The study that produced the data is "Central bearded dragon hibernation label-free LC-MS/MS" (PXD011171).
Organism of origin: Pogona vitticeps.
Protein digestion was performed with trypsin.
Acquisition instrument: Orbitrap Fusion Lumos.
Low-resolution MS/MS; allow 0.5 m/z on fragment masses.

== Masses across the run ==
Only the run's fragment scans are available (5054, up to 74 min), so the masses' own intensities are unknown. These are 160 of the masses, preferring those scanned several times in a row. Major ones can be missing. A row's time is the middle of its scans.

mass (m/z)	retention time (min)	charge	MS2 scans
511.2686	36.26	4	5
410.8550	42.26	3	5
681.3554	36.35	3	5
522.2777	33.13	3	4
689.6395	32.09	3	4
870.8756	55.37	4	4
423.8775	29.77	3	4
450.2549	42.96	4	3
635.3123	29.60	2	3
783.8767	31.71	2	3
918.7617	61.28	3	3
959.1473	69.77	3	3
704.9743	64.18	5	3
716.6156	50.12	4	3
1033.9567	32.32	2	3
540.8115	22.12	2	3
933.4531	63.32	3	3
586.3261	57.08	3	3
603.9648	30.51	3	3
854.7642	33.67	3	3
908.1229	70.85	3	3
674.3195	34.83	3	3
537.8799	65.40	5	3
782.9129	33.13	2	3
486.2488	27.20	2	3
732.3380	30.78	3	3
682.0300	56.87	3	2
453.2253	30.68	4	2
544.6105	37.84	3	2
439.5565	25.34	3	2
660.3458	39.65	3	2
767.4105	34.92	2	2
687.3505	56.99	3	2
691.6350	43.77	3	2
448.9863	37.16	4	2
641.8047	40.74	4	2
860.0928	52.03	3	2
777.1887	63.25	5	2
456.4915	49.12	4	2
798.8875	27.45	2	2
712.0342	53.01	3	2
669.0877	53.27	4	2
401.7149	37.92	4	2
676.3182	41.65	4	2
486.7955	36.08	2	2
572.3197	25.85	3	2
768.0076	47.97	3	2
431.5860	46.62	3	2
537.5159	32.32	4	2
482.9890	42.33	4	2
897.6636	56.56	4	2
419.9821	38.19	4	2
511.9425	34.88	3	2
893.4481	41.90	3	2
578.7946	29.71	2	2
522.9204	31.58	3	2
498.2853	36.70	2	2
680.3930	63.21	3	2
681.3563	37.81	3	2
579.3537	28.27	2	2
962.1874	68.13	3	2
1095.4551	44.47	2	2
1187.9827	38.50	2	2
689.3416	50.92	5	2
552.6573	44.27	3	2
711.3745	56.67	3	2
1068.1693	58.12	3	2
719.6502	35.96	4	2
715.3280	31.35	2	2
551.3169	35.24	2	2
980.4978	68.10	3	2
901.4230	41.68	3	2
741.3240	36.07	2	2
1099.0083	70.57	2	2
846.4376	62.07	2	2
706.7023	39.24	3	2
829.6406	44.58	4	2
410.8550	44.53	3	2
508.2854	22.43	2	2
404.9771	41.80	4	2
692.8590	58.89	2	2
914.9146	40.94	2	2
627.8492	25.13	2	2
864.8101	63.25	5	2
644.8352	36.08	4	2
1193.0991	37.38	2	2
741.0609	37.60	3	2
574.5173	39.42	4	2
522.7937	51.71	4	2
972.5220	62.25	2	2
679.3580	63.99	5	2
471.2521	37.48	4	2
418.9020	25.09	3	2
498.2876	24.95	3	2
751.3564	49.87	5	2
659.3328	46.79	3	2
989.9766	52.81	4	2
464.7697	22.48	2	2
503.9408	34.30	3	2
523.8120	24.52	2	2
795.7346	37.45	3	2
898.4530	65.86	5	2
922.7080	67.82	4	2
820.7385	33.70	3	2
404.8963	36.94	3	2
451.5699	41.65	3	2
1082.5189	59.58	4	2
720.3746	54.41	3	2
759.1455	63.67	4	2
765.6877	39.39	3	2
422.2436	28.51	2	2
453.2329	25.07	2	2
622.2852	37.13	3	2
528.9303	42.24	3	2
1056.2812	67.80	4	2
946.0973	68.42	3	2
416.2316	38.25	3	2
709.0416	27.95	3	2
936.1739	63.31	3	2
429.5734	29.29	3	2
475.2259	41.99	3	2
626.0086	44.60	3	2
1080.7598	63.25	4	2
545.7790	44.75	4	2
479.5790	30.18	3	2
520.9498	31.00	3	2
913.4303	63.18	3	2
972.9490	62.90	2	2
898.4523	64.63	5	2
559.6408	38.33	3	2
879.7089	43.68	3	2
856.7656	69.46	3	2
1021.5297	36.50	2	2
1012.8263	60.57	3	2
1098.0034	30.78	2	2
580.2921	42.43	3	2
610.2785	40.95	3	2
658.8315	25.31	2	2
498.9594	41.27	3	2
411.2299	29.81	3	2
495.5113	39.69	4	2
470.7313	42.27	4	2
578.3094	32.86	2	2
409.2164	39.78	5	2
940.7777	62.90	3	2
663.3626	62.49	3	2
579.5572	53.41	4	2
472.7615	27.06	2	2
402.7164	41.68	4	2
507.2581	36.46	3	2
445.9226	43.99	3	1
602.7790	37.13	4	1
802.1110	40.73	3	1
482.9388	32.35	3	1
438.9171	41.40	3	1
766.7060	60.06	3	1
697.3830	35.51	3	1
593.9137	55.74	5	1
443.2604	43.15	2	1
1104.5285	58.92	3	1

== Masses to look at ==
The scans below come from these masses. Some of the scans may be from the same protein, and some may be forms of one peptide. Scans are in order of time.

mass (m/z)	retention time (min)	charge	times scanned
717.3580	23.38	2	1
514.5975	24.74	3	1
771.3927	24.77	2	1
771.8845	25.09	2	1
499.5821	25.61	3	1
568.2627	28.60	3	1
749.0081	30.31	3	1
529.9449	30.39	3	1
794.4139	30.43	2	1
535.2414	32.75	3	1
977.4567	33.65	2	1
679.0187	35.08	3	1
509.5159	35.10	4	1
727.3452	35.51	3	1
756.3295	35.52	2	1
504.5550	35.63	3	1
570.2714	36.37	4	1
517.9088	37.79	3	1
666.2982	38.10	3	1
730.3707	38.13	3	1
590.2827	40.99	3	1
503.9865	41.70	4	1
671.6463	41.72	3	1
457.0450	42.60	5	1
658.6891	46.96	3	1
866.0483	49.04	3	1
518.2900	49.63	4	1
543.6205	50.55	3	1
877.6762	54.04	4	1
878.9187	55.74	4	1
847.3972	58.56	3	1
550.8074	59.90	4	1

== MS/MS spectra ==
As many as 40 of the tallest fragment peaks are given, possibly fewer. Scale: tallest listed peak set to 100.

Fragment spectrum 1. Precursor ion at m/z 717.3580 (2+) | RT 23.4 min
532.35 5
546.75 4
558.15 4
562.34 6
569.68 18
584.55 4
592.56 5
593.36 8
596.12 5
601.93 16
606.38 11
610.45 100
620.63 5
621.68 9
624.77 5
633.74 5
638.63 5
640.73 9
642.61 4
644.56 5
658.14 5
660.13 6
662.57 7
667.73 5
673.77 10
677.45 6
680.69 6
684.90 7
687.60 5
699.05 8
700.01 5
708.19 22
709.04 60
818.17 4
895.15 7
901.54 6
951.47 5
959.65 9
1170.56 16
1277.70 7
Assignment: VDQAGKSSENRSR
Confidence: fairly high
From: Cold-inducible RNA-binding protein (CIRBP, A0A6J0TMW4)
Ions assigned: 610.45 y11(2+) | 708.19 precursor-H2O(2+) | 532.35 y4

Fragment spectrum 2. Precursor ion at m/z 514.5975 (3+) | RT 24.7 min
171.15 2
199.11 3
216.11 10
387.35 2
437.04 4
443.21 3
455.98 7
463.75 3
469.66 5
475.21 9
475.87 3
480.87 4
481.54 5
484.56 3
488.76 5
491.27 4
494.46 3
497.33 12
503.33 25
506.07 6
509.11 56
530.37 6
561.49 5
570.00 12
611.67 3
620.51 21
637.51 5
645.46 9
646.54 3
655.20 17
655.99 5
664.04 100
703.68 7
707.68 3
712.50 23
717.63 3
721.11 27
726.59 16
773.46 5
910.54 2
Assignment: TNSTNNHKDKNLR
Confidence: high
From: Neuroplastin isoform X2 (NPTN, A0A6J0UML2)
Ions assigned: 664.04 y11(2+) | 721.11 y12(2+) | 620.51 y10(2+) | 655.20 y11-H2O(2+) or y11-NH3(2+) | 570.00 y9(2+) | 216.11 b2 | 645.46 y5 | 455.98 y7(2+) | 530.37 y4 | 773.46 y6 | 646.54 y5 iso1 | 199.11 b2-NH3 | 910.54 y7

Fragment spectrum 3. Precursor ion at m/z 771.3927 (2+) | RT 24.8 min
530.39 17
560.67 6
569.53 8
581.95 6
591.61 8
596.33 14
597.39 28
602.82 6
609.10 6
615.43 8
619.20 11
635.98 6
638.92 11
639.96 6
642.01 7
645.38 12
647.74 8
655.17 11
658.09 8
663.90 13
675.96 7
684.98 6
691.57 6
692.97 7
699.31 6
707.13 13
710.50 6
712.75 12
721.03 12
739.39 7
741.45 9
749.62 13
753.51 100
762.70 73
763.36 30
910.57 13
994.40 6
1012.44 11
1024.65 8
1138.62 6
Same neutral mass as scan 2, in a different charge state and at about the same time. The peaks in common include that scan's y4, y5, y7, y11(2+) and y12(2+).
Assignment: TNSTNNHKDKNLR
Confidence: high
From: Neuroplastin isoform X2 (NPTN, A0A6J0UML2)
Ions assigned: 762.70 precursor-H2O(2+) | 530.39 y4 | 663.90 y11(2+) | 910.57 y7 | 645.38 y5 | 721.03 y12(2+) | 1012.44 b9 | 1024.65 y8 | 1138.62 y9 | 994.40 b9-H2O

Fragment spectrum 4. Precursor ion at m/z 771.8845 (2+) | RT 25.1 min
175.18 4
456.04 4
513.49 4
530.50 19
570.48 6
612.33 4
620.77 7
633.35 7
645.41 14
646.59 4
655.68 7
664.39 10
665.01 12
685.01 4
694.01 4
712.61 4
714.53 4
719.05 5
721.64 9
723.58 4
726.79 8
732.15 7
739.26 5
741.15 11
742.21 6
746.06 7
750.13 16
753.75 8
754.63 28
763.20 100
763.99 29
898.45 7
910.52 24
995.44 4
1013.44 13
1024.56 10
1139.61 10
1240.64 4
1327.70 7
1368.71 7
Compared with scan 3, the neutral mass is about 0.98 Da heavier. Shared peaks include scan 3's y4, y5, y7, y8 and y11(2+).
Assignment: TNSTN(deam)NHKDKNLR
Confidence: medium
Close rivals: TNSTNN(deam)HKDKNLR (very low)
The peaks do not settle the modification site.
From: Neuroplastin isoform X2 (NPTN, A0A6J0UML2)
Ions assigned for the leading candidate: 763.20 precursor-H2O(2+) | 910.52 y7 | 530.50 y4 | 645.41 y5 | 1013.44 b9 | 1024.56 y8 | 664.39 y11(2+) | 1139.61 y9 | 721.64 y12(2+) | 633.35 b6 | 1368.71 b12 | 620.77 y10(2+) | 898.45 b8 | 1327.70 y11 | 570.48 y9(2+) | 456.04 y7(2+) | 175.18 y1 | 1240.64 y10 | 685.01 b12(2+) | 646.59 y5 iso1 | 995.44 b9-H2O

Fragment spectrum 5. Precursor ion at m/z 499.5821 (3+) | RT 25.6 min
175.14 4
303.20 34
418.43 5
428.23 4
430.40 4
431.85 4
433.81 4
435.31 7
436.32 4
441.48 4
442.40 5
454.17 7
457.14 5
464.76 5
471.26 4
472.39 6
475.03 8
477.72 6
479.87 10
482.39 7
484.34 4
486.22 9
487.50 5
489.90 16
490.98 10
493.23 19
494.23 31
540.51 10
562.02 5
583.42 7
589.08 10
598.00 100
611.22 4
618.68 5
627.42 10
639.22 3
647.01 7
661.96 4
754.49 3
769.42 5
Assignment: SRSVSPHRGDDQR
Confidence: high
From: Regulating synaptic membrane exocytosis protein 1 isoform X1 (RIMS1, A0ABM5GDQ8)
Ions assigned: 598.00 b11(2+) | 303.20 y2 or a3 | 627.42 y11(2+) | 540.51 b10(2+) | 589.08 b11-H2O(2+) | 442.40 y7(2+) | 175.14 y1 | 661.96 b12(2+) | 430.40 b4

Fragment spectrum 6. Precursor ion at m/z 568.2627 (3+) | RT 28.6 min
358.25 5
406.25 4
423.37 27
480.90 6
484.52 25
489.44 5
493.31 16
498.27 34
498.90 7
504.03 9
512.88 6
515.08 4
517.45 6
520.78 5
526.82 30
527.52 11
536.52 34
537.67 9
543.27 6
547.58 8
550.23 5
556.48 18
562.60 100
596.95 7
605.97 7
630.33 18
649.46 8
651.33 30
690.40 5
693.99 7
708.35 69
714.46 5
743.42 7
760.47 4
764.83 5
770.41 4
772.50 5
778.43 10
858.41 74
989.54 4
Assignment: AASREDLDHGSASSSGR
Confidence: high
From: Lipolysis-stimulated lipoprotein receptor isoform X1 (LSR, A0ABM5ETJ1)
Ions assigned: 562.60 precursor-H2O(3+) | 858.41 b8 | 708.35 y8 | 498.27 b9(2+) | 526.82 b10(2+) | 651.33 y7 | 423.37 y9(2+) | 630.33 b6 | 493.31 y5 | 649.46 b13(2+) | 596.95 b12-H2O(2+) | 605.97 b12(2+) | 743.42 b7 | 480.90 y10(2+) | 358.25 a4 | 764.83 b16(2+) | 406.25 y4

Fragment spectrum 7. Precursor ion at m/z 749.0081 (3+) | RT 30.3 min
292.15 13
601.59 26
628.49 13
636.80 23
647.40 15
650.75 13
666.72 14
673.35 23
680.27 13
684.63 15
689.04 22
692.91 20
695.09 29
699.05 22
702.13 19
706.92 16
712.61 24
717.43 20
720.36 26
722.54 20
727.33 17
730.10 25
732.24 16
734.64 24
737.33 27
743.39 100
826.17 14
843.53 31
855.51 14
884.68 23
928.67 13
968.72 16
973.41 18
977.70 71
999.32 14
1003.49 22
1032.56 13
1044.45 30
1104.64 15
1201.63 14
Assignment: YQGEHKDDAPTC(cam)GIC(cam)HKTK
Confidence: high
From: Regulating synaptic membrane exocytosis protein 1 isoform X1 (RIMS1, A0ABM5GDQ8)
Ions assigned: 743.39 b6 | 977.70 y17(2+) | 843.53 y7 | 1044.45 b9 | 601.59 y10(2+) | 636.80 y11(2+) | 884.68 y15(2+) | 673.35 y5 | 1003.49 y8 | 692.91 b12-H2O(2+) | 702.13 b12(2+) | 973.41 b8 | 1104.64 y9 | 999.32 b17(2+) | 666.72 b17(3+) | 1201.63 y10 | 1032.56 y18-H2O(2+) | 292.15 b2

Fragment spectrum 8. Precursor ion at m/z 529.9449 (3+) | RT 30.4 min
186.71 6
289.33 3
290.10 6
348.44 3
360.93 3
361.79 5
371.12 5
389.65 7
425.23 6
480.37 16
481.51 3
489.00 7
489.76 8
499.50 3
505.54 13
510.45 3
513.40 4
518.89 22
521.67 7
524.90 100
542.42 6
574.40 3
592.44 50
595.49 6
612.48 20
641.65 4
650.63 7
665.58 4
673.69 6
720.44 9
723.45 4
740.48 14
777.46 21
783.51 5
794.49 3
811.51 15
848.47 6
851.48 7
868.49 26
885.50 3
Assignment: QIRVDQAGKSSENR
Confidence: high
From: Cold-inducible RNA-binding protein (CIRBP, A0A6J0TMW4)
Ions assigned: 592.44 y5 | 868.49 b8 | 777.46 y7 | 612.48 b5 | 811.51 b7 | 740.48 b6 | 720.44 y6 | 489.76 b9-H2O(2+) | 851.48 b8-NH3 | 650.63 b12(2+) | 489.00 y9(2+) | 848.47 y8 | 542.42 b10(2+) | 723.45 b6-NH3 | 794.49 b7-NH3 | 574.40 y5-H2O | 289.33 y2 | 360.93 y6(2+)

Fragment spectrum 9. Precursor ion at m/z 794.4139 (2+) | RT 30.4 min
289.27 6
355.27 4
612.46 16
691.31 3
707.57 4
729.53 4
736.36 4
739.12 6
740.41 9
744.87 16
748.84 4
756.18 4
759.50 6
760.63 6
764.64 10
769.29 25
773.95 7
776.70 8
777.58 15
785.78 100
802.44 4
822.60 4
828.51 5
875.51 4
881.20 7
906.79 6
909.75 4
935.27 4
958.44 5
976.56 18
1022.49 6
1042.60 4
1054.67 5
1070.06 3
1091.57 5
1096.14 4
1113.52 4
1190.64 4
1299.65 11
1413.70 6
Same neutral mass as scan 8, in a different charge state and at about the same time. Shared peaks include that scan's b5, b6, y2 and y7.
Assignment: QIRVDQAGKSSENR
Confidence: high
From: Cold-inducible RNA-binding protein (CIRBP, A0A6J0TMW4)
Ions assigned: 785.78 precursor-H2O(2+) | 976.56 y9 | 612.46 b5 | 777.58 y7 | 1299.65 b12 | 740.41 b6 | 289.27 y2 | 1413.70 b13 | 759.50 y7-H2O | 958.44 y9-H2O | 1091.57 y10 | 1190.64 y11

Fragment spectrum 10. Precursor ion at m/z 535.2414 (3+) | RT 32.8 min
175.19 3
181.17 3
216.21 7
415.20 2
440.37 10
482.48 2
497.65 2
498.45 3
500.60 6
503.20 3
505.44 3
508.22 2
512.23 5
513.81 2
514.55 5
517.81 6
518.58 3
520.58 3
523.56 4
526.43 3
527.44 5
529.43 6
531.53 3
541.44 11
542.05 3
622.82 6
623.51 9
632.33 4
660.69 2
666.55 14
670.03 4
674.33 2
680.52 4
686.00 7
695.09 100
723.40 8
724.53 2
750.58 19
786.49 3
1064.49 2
Assignment: SQGSYSDRPSGGSYR
Confidence: high
From: Cold-inducible RNA-binding protein (CIRBP, A0A6J0TMW4)
Ions assigned: 695.09 y13(2+) | 666.55 y12(2+) | 541.44 y10(2+) | 440.37 y8(2+) | 723.40 y7 | 216.21 b2 | 622.82 y11(2+) | 175.19 y1 | 482.48 y4 | 724.53 y7 iso1

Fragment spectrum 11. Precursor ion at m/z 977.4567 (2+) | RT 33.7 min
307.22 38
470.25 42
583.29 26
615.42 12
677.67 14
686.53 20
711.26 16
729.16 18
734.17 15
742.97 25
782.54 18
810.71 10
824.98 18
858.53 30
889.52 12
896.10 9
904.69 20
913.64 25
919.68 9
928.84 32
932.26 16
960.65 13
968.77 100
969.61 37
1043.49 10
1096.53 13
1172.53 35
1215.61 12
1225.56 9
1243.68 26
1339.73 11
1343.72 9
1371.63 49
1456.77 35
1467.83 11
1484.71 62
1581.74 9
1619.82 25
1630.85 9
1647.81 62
Assignment: RSENKNEGQEAQLYC(cam)K
Confidence: high
From: Neuroplastin isoform X2 (NPTN, A0A6J0UML2)
Ions assigned: 968.77 precursor-H2O(2+) | 1484.71 b13 | 1647.81 b14 | 1371.63 b12 | 470.25 y3 | 307.22 y2 | 1172.53 b10 | 1456.77 a13 | 858.53 b7 | 1243.68 b11 | 583.29 y4 | 742.97 b13(2+) | 1619.82 a14 | 686.53 b12(2+) | 904.69 b15(2+) | 782.54 y6 or y13-H2O(2+) | 711.26 y5 or b6-H2O | 1096.53 y9 | 1215.61 a11 | 615.42 b5 | 1467.83 y12 | 1339.73 y11 | 1043.49 b9 | 1581.74 y13 | 1630.85 b14-NH3 | 1225.56 y10

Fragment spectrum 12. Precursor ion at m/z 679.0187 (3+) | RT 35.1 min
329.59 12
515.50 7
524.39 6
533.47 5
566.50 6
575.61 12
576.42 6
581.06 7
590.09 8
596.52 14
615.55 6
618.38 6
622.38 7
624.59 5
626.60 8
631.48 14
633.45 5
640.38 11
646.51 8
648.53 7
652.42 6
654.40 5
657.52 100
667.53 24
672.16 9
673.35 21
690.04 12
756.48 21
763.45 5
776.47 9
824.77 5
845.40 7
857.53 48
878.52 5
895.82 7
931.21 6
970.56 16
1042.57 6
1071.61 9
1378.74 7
Assignment: SSTRESKSTTLTVPEQQR
Confidence: fairly high
From: Regulating synaptic membrane exocytosis protein 1 isoform X1 (RIMS1, A0ABM5GDQ8)
Ions assigned: 657.52 y5 | 857.53 y7 | 756.48 y6 | 673.35 precursor-H2O(3+) | 970.56 y8 | 631.48 b12-H2O(2+) or b6-NH3 | 690.04 b13(2+) | 329.59 y5(2+) | 640.38 b12(2+) or y5-NH3 | 1071.61 y9 | 776.47 b7 | 590.09 b11(2+) | 1378.74 b13 | 648.53 b6 | 845.40 b8-H2O | 524.39 b10-H2O(2+) | 533.47 b10(2+)

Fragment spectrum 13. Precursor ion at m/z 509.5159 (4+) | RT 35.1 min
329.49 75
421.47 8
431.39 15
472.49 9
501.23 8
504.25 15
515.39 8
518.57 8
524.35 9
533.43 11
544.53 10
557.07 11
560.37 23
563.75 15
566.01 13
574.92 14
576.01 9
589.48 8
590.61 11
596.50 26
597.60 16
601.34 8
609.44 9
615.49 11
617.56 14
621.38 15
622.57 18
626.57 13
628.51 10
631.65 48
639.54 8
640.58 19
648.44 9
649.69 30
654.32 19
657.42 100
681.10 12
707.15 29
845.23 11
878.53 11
The same neutral mass as scan 12, in a different charge state and at about the same time. Recurring here: scan 12's b6, y5 and y5(2+).
Assignment: SSTRESKSTTLTVPEQQR
Confidence: high
From: Regulating synaptic membrane exocytosis protein 1 isoform X1 (RIMS1, A0ABM5GDQ8)
Ions assigned: 657.42 y5 | 329.49 y5(2+) | 631.65 b12-H2O(2+) | 560.37 y4 | 640.58 b12(2+) | 431.39 y3 | 681.10 b13-H2O(2+) | 533.43 b10(2+) or a5 | 648.44 b6 | 421.47 b12-H2O(3+)

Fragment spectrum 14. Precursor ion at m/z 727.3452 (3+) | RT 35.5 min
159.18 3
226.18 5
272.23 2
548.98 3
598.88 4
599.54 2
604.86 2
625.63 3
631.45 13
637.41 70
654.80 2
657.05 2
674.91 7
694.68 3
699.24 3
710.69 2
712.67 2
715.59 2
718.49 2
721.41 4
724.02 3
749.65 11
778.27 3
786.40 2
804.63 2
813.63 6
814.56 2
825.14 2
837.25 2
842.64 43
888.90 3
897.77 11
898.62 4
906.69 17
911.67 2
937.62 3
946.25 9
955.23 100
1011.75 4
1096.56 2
Assignment: SALPQGEGQTDESEYKERR
Confidence: fairly high
From: Regulating synaptic membrane exocytosis protein 1 isoform X1 (RIMS1, A0ABM5GDQ8)
Ions assigned: 955.23 y16(2+) | 637.41 y16(3+) | 842.64 y14(2+) | 906.69 y15(2+) | 631.45 y16-NH3(3+) or y16-H2O(3+) | 749.65 y12(2+) | 897.77 y15-H2O(2+) or y15-NH3(2+) | 946.25 y16-H2O(2+) or y16-NH3(2+) | 674.91 y17(3+) | 1011.75 y17(2+) | 548.98 y8(2+) | 159.18 b2 | 1096.56 y8 | 657.05 y10(2+) | 272.23 b3

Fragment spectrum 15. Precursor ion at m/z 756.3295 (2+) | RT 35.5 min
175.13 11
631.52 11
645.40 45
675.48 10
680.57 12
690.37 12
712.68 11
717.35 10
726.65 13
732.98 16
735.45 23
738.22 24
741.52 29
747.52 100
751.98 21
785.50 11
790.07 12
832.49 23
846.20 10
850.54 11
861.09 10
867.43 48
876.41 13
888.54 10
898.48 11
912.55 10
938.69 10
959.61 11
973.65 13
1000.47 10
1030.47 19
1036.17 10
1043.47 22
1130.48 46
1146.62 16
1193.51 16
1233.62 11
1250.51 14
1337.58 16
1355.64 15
Assignment: SGGYSGSRDYYGSR
Confidence: high
From: Cold-inducible RNA-binding protein (CIRBP, A0A6J0TMW4)
Ions assigned: 747.52 precursor-H2O(2+) | 867.43 b9 | 1130.48 y10-NH3 | 645.40 y5 | 1043.47 y9-NH3 | 1030.47 b10 | 1337.58 b13 | 1193.51 b11 | 1250.51 b12 | 898.48 y7-H2O | 175.13 y1 | 675.48 y12-H2O(2+)

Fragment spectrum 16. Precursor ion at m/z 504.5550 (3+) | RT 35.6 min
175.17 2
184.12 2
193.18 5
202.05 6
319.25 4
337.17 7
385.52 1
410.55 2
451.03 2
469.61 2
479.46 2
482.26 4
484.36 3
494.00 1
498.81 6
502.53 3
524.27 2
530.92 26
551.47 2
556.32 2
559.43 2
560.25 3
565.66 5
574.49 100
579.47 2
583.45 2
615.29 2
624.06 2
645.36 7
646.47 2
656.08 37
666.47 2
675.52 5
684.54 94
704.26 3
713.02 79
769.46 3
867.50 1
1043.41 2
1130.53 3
Same neutral mass as scan 15, at another charge and at about the same time. The peaks in common include scan 15's b9, y1 and y5.
Assignment: SGGYSGSRDYYGSR
Confidence: high
From: Cold-inducible RNA-binding protein (CIRBP, A0A6J0TMW4)
Ions assigned: 574.49 y10(2+) | 684.54 y12(2+) | 713.02 y13(2+) | 656.08 y11(2+) | 530.92 y9(2+) | 645.36 y5 | 337.17 a4 | 498.81 precursor-H2O(3+) | 202.05 b3 | 675.52 y12-H2O(2+) | 482.26 y4 | 319.25 y3 | 1130.53 y10-NH3 | 502.53 y8(2+) | 175.17 y1 | 646.47 y5 iso1 | 867.50 b9

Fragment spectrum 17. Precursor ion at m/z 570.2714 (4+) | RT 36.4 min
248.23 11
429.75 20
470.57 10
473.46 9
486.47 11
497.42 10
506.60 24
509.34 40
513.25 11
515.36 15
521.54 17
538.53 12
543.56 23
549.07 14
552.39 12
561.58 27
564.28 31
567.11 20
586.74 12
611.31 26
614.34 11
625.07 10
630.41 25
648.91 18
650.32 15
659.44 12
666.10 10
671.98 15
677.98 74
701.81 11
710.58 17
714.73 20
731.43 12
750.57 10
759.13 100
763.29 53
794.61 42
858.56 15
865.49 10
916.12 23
Assignment: SC(cam)SIDKAPC(cam)SSNLGSPASQRR
Confidence: high
From: LIM domain kinase 1 (LIMK1, A0ABM5EMW0)
Ions assigned: 759.13 y14(2+) | 677.98 y19(3+) | 794.61 y15(2+) | 611.31 y17(3+) | 630.41 y12(2+) | 543.56 y10(2+) | 916.12 y17(2+) | 648.91 y18(3+) | 710.58 y13(2+) | 858.56 y8 or y16(2+) | 586.74 y11(2+) | 486.47 y9(2+) | 248.23 b2

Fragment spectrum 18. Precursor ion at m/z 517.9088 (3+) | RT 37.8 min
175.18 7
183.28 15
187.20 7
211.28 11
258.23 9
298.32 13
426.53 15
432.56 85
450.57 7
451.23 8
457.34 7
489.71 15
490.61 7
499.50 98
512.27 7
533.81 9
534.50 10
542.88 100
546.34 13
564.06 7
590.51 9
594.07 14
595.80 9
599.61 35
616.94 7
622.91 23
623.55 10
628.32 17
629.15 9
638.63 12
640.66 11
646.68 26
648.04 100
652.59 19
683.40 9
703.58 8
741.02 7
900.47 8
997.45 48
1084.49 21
Assignment: AGEPLSPGC(cam)HSFHR
Confidence: high
From: Rho guanine nucleotide exchange factor 2 (ARHGEF2, A0ABM5F451)
Ions assigned: 542.88 y9(2+) | 648.04 y11(2+) | 499.50 y8(2+) | 432.56 y11(3+) | 997.45 y8 | 599.61 y10(2+) | 1084.49 y9 | 426.53 b9-H2O(2+) or y11-H2O(3+) | 546.34 y4 | 533.81 y9-H2O(2+) | 683.40 y5 | 258.23 b3 | 590.51 y10-H2O(2+) | 703.58 y12-H2O(2+) | 900.47 y7 | 741.02 y13(2+) | 175.18 y1 | 512.27 precursor-H2O(3+) | 450.57 y7(2+)

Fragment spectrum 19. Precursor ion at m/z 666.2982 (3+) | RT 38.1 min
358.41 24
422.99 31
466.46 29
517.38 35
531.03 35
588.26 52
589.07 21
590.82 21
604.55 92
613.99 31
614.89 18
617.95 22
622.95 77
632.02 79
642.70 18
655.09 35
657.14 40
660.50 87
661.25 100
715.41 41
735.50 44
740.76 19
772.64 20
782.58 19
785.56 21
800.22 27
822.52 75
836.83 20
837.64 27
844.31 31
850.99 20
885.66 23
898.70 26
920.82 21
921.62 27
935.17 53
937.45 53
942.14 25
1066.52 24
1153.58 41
Assignment: NSYRGHESEDSMSTLAGR
Confidence: high
From: Neogenin isoform X1 (NEO1, A0A6J0UFA0)
Ions assigned: 604.55 y6 | 660.50 precursor-H2O(3+) | 632.02 b11(2+) | 822.52 y8 | 937.45 y9 | 588.26 b10(2+) | 735.50 y7 | 1153.58 y11 | 715.41 b6 | 517.38 y5 | 531.03 b9(2+) | 844.31 b7 | 422.99 b7(2+) | 466.46 b8(2+) | 898.70 y16(2+) | 942.14 y17(2+) | 358.41 b6(2+) | 1066.52 y10 | 782.58 b14-H2O(2+) | 740.76 b13(2+)

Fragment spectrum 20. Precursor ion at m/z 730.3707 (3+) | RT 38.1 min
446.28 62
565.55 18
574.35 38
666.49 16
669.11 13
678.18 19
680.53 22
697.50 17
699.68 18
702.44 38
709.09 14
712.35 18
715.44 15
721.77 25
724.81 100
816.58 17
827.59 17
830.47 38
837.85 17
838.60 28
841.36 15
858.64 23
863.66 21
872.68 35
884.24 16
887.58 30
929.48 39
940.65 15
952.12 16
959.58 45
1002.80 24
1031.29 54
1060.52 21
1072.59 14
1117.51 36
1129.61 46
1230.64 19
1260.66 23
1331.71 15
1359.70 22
Assignment: KGTEVSQQAMGLEQKQPSSR
Confidence: high
From: Regulating synaptic membrane exocytosis protein 1 isoform X1 (RIMS1, A0ABM5GDQ8)
Ions assigned: 446.28 y4 | 1031.29 y19(2+) | 1129.61 y10 | 959.58 y8 | 929.48 b9 | 702.44 y6 | 574.35 y5 | 830.47 y7 | 1117.51 b11 | 872.68 b16(2+) | 887.58 y16(2+) | 1002.80 y18(2+) | 1260.66 y11 | 680.53 b13(2+) | 1359.70 b13 | 1060.52 b10 | 863.66 b16-H2O(2+) | 1230.64 b12 | 712.35 b7-H2O | 565.55 y10(2+) | 837.85 y15(2+) | 952.12 y17(2+) | 666.49 y12(2+) | 841.36 b8-NH3 | 1331.71 y12 | 1072.59 y9

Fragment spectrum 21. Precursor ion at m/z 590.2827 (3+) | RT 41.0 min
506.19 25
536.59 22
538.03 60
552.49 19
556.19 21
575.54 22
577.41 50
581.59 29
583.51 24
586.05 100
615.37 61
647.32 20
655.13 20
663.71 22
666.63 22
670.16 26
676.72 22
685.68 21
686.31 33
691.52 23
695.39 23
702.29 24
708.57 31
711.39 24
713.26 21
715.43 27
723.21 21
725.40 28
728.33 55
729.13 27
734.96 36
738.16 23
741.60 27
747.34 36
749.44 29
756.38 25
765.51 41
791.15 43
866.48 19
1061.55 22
Assignment: STIQRSTETGMAAEMR
Confidence: high
From: Regulating synaptic membrane exocytosis protein 1 isoform X1 (RIMS1, A0ABM5GDQ8)
Ions assigned: 577.41 y5 | 791.15 y14(2+) | 765.51 y7 | 708.57 y6 | 506.19 y4 | 1061.55 b10 | 866.48 y8

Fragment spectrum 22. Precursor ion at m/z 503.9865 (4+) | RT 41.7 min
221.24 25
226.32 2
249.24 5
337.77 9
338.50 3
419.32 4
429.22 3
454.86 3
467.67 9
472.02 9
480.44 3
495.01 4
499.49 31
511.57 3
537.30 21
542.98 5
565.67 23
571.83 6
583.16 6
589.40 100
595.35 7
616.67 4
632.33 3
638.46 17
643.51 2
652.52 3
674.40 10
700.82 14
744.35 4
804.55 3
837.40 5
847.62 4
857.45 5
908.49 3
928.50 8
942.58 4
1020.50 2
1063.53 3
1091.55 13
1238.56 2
Assignment: TFASGQRDEIAYHGMSSR
Confidence: fairly high
From: Rho guanine nucleotide exchange factor 2 (ARHGEF2, A0ABM5F451)
Ions assigned: 499.49 precursor-H2O(4+) | 221.24 a2 | 565.67 y15(3+) | 537.30 y5 | 674.40 y6 | 337.77 y6(2+) | 249.24 b2 | 837.40 y7 | 847.62 y15(2+) | 419.32 y7(2+) | 480.44 y4 | 454.86 y8(2+) | 908.49 y8

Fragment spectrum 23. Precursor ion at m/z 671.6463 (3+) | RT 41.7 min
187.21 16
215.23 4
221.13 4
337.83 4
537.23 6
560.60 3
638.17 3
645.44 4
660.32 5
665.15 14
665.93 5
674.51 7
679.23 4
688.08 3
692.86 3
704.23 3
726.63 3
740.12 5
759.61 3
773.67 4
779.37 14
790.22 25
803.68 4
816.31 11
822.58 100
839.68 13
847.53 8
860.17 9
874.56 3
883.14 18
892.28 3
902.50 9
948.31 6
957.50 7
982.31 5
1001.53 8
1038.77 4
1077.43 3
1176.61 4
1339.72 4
Same neutral mass as scan 22, at another charge and at about the same time. The peaks in common include that scan's y5, y6, y6(2+) and y15(2+).
Assignment: TFASGQRDEIAYHGMSSR
Confidence: fairly high
From: Rho guanine nucleotide exchange factor 2 (ARHGEF2, A0ABM5F451)
Ions assigned: 883.14 y16(2+) | 847.53 y15(2+) | 674.51 y6 | 537.23 y5 | 221.13 a2 | 1339.72 b12 | 1176.61 b11 | 337.83 y6(2+) | 638.17 y17(3+)

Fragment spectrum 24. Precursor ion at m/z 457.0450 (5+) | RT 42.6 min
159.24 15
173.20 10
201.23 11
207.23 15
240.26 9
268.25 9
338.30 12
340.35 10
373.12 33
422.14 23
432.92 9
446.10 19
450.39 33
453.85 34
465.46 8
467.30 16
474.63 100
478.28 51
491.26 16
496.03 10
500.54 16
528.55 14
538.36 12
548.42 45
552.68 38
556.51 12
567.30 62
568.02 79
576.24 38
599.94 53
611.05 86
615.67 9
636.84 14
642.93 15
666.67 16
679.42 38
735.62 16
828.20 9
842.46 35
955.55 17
Assignment: no reliable match

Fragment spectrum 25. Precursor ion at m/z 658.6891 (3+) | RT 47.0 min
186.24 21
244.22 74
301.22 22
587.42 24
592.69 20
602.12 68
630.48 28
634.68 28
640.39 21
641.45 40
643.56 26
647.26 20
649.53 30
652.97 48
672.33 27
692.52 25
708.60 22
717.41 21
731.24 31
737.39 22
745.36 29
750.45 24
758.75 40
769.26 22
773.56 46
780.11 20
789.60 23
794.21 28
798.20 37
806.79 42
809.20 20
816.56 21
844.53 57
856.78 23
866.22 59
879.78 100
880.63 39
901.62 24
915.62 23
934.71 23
Assignment: NTGIKKPDYLATVDVDPK
Confidence: fairly high
From: Methanethiol oxidase (LOC110081523, A0A6J0TZM2)
Ions assigned: 879.78 y16(2+) | 244.22 y2 | 866.22 b16(2+) | 844.53 y8 | 652.97 precursor-H2O(3+) | 773.56 y7 | 758.75 b14(2+) | 731.24 y13(2+) | 672.33 y6 | 692.52 b13-H2O(2+) | 587.42 y16(3+)

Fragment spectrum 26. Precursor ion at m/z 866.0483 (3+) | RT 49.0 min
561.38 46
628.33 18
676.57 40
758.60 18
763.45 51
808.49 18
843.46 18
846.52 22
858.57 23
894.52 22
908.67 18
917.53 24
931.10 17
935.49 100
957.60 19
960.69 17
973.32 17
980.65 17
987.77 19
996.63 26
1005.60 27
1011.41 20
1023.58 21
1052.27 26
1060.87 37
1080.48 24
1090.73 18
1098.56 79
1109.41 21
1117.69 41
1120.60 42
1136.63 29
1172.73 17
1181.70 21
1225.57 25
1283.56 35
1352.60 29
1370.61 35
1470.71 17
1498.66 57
Assignment: FSQLEERDDYSQYATSDSAMPR
Confidence: high
From: Regulating synaptic membrane exocytosis protein 2 isoform X41 (RIMS2, A0ABM5GCG5)
Ions assigned: 935.49 y9 | 1098.56 y10 | 1498.66 b12 | 763.45 y7 | 561.38 y5 | 1120.60 b9 | 1117.69 y19(2+) | 676.57 y6 | 1060.87 y18(2+) | 1370.61 b11 | 1283.56 b10 | 1352.60 b11-H2O | 1005.60 b8 | 996.63 y17(2+) | 1080.48 y10-H2O | 917.53 b15(2+) or y9-H2O | 846.52 y8-H2O | 1181.70 y20(2+) | 908.67 b15-H2O(2+) | 1172.73 y20-H2O(2+)

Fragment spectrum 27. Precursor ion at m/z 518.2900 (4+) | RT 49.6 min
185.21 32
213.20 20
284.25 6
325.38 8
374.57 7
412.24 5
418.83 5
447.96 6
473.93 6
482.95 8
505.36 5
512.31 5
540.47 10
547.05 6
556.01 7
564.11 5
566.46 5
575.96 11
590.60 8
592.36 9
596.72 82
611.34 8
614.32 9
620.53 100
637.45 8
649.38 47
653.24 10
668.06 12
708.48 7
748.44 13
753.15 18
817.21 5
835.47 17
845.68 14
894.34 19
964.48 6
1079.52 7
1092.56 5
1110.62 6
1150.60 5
Assignment: IVAPGKGILAADESVGSMAKR
Confidence: high
From: Fructose-bisphosphate aldolase (ALDOC, A0ABM5ENT0)
Ions assigned: 596.72 y18(3+) | 649.38 y6 | 185.21 a2 | 213.20 b2 | 894.34 y18(2+) | 753.15 y15(2+) | 835.47 y8 | 845.68 y17(2+) | 748.44 y7 | 668.06 y13(2+) | 575.96 y11(2+) | 540.47 y10(2+) | 614.32 y19-H2O(3+) or y19-NH3(3+) | 592.36 y5 | 482.95 y9(2+) | 325.38 y6(2+) | 611.34 y12(2+) | 708.48 a8 | 1079.52 y10 | 284.25 b3 | 964.48 y9 | 564.11 y17(3+) | 1150.60 y11 | 566.46 b6 | 817.21 y16(2+) | 505.36 y4

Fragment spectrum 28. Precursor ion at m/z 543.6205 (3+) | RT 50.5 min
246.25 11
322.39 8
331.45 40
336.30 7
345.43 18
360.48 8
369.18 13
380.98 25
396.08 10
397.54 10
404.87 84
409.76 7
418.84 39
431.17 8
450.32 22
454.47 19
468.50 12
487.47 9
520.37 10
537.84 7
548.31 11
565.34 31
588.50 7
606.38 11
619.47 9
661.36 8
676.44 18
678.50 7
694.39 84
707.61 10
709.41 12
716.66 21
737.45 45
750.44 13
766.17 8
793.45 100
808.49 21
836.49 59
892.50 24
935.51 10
Assignment: SKRFSMVVEDGFVK
Confidence: high
From: Peroxiredoxin-5 (PRDX5, A0A6J0UH51)
Ions assigned: 793.45 y7 | 694.39 y6 | 836.49 b7 | 737.45 b6 | 418.84 b7(2+) | 565.34 y5 | 892.50 y8 | 450.32 y4 | 676.44 y6-H2O | 369.18 b6(2+) | 468.50 b8(2+) | 709.41 a6 | 548.31 y5-NH3 | 246.25 y2 | 606.38 b5 | 707.61 y12(2+) | 397.54 y7(2+) | 935.51 b8 | 537.84 precursor-H2O(3+) | 588.50 b5-H2O | 409.76 b7-H2O(2+)

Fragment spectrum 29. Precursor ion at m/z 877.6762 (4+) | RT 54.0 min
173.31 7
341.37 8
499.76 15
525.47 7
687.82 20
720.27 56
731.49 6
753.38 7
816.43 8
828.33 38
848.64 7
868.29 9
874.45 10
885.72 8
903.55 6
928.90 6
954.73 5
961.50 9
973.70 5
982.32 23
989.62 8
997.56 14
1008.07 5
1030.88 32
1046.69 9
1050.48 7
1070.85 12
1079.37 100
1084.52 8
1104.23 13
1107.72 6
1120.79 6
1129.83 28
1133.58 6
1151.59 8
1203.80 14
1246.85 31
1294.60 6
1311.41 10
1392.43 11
Assignment: SLPAGDALYQSFTPPPASRAGEPLSPGC(cam)HSFHR
Confidence: fairly high
From: Rho guanine nucleotide exchange factor 2 (ARHGEF2, A0ABM5F451)
Ions assigned: 1079.37 y20(2+) | 1030.88 y19(2+) | 1246.85 y23(2+) | 1129.83 y21(2+) | 982.32 y18(2+) or b29-H2O(3+) | 687.82 y19(3+) | 997.56 y8 | 1070.85 y30(3+) or y20-NH3(2+) | 1392.43 y25(2+) | 874.45 y24(3+) | 868.29 y24-H2O(3+) | 1084.52 y9 | 341.37 a4 | 173.31 a2 | 753.38 y21(3+) | 848.64 b17-H2O(2+) | 1107.72 b22(2+) | 1120.79 y21-H2O(2+) | 1294.60 y11

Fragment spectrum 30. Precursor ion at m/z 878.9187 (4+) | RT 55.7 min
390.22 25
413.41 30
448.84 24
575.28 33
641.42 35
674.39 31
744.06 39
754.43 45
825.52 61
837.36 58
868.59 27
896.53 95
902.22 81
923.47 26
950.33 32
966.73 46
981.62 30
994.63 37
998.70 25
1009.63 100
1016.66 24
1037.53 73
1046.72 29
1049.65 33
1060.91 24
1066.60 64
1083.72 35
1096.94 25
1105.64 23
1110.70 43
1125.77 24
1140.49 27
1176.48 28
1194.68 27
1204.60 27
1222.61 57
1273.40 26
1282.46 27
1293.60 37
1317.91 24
Assignment: RAEINGLAALGKYEGSGDEC(cam)GAAGQSLYVANHAY
Confidence: high
From: Fructose-bisphosphate aldolase (ALDOC, A0ABM5ENT0)
Ions assigned: 1009.63 b10 | 896.53 b9 | 902.22 b18(2+) | 1037.53 y9 | 1066.60 b11 | 825.52 b8 | 837.36 y7 | 1222.61 y11 | 966.73 b19(2+) | 754.43 b7 | 1110.70 b22(2+) | 744.06 b14(2+) | 1293.60 y12 | 641.42 b6 | 575.28 y5 | 1049.65 b11-NH3 | 950.33 y8 | 674.39 y6 | 413.41 b8(2+) | 981.62 a10 | 1046.72 b20(2+) | 1282.46 b26(2+) | 868.59 a9 | 1204.60 y11-H2O | 1194.68 b12 | 390.22 y3 | 448.84 b9(2+)

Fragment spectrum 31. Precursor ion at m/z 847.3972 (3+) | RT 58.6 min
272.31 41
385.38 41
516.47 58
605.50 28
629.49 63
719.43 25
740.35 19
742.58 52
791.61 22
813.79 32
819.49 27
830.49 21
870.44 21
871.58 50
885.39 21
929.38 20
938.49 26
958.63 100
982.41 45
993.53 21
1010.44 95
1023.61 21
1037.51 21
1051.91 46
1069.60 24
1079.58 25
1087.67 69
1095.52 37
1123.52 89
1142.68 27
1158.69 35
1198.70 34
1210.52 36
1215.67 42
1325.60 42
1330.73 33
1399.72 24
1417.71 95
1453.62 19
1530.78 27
Assignment: SRDMDNQYLSDQESELLMLPR
Confidence: high
From: Regulating synaptic membrane exocytosis protein 1 isoform X1 (RIMS1, A0ABM5GDQ8)
Ions assigned: 958.63 y8 | 1010.44 b8 | 1417.71 y12 | 1123.52 b9 | 1087.67 y9 | 629.49 y5 | 516.47 y4 | 742.58 y6 | 871.58 y7 | 1215.67 y10 | 1325.60 b11 | 272.31 y2 | 385.38 y3 | 1095.52 a9 | 1210.52 b10 | 1330.73 y11 | 605.50 b5 or b10(2+) | 1530.78 y13 | 819.49 a7 | 719.43 b6 | 1399.72 y12-H2O | 1069.60 y9-H2O or b18-H2O(2+) | 993.53 b8-NH3 | 1453.62 b12

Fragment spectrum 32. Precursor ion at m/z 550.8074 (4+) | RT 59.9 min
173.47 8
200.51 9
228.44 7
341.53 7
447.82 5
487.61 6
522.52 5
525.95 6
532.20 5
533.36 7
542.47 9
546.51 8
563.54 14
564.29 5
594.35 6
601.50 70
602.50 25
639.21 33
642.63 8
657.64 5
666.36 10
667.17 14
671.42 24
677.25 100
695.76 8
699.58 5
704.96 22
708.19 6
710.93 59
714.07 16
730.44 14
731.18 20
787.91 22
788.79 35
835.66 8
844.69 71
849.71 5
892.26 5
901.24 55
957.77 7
Assignment: ATNLLLDKEPLRELFGTNR
Confidence: high
From: Peroxiredoxin-5 (PRDX5, A0A6J0UH51)
Ions assigned: 844.69 y14(2+) | 601.50 y15(3+) or y10(2+) | 901.24 y15(2+) | 787.91 y13(2+) | 563.54 y14(3+) | 730.44 y12(2+) | 666.36 y11(2+) | 546.51 precursor-H2O(4+) | 957.77 y16(2+) | 594.35 y5

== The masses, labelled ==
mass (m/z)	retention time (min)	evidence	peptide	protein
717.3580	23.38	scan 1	VDQAGKSSENRSR	CIRBP
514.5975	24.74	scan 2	TNSTNNHKDKNLR	NPTN
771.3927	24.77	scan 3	TNSTNNHKDKNLR	NPTN
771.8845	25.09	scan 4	TNSTN(deam)NHKDKNLR (site uncertain)	NPTN
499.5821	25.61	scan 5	SRSVSPHRGDDQR	RIMS1
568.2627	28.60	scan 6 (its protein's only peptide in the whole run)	AASREDLDHGSASSSGR	LSR (rests on one peptide)
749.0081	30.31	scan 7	YQGEHKDDAPTC(cam)GIC(cam)HKTK	RIMS1
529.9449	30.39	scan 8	QIRVDQAGKSSENR	CIRBP
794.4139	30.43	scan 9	QIRVDQAGKSSENR	CIRBP
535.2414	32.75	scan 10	SQGSYSDRPSGGSYR	CIRBP
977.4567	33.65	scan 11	RSENKNEGQEAQLYC(cam)K	NPTN
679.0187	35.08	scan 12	SSTRESKSTTLTVPEQQR	RIMS1
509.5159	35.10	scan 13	SSTRESKSTTLTVPEQQR	RIMS1
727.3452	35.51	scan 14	SALPQGEGQTDESEYKERR	RIMS1
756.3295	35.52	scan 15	SGGYSGSRDYYGSR	CIRBP
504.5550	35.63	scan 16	SGGYSGSRDYYGSR	CIRBP
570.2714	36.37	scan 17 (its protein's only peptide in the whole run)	SC(cam)SIDKAPC(cam)SSNLGSPASQRR	LIMK1 (rests on one peptide)
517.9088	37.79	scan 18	AGEPLSPGC(cam)HSFHR	ARHGEF2
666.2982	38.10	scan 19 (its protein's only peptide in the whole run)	NSYRGHESEDSMSTLAGR	NEO1 (rests on one peptide)
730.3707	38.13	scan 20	KGTEVSQQAMGLEQKQPSSR	RIMS1
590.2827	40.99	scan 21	STIQRSTETGMAAEMR	RIMS1
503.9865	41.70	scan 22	TFASGQRDEIAYHGMSSR	ARHGEF2
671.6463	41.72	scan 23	TFASGQRDEIAYHGMSSR	ARHGEF2
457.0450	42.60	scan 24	unknown	-
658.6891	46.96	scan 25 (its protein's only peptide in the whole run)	NTGIKKPDYLATVDVDPK	Methanethiol oxidase (A0A6J0TZM2) (rests on one peptide)
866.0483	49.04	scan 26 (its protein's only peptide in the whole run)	FSQLEERDDYSQYATSDSAMPR	RIMS2 (rests on one peptide)
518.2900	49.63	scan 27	IVAPGKGILAADESVGSMAKR	ALDOC
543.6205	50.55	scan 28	SKRFSMVVEDGFVK	PRDX5
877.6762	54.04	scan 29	SLPAGDALYQSFTPPPASRAGEPLSPGC(cam)HSFHR	ARHGEF2
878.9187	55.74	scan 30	RAEINGLAALGKYEGSGDEC(cam)GAAGQSLYVANHAY	ALDOC
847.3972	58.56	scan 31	SRDMDNQYLSDQESELLMLPR	RIMS1
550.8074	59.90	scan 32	ATNLLLDKEPLRELFGTNR	PRDX5

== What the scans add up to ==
- Scans 1, 8, 9, 10, 15 and 16: 4 peptides of Cold-inducible RNA-binding protein (CIRBP, A0A6J0TMW4). These scans cover residues 76-91 and 134-162 of its 173 residues.
- Scans 2, 3, 4 and 11: 2 peptides of Neuroplastin isoform X2 (NPTN, A0A6J0UML2). These scans cover residues 252-267 and 388-400 of its 405 residues.
- Scans 5, 7, 12, 13, 14, 20, 21 and 31: 7 peptides of Regulating synaptic membrane exocytosis protein 1 isoform X1 (RIMS1, A0ABM5GDQ8). These scans cover residues 108-126, 242-261, 295-313, 960-977, 983-995, 1037-1057 and 1581-1596 of its 1810 residues.
- Scans 18, 22, 23 and 29: 3 peptides of Rho guanine nucleotide exchange factor 2 (ARHGEF2, A0ABM5F451). These scans cover residues 1105-1155 of its 1211 residues.
- Scans 27 and 30: 2 peptides of Fructose-bisphosphate aldolase (ALDOC, A0ABM5ENT0). These scans cover residues 23-43 and 331-364 of its 364 residues.
- Scans 28 and 32: 2 peptides of Peroxiredoxin-5 (PRDX5, A0A6J0UH51). These scans cover residues 151-183 of its 206 residues.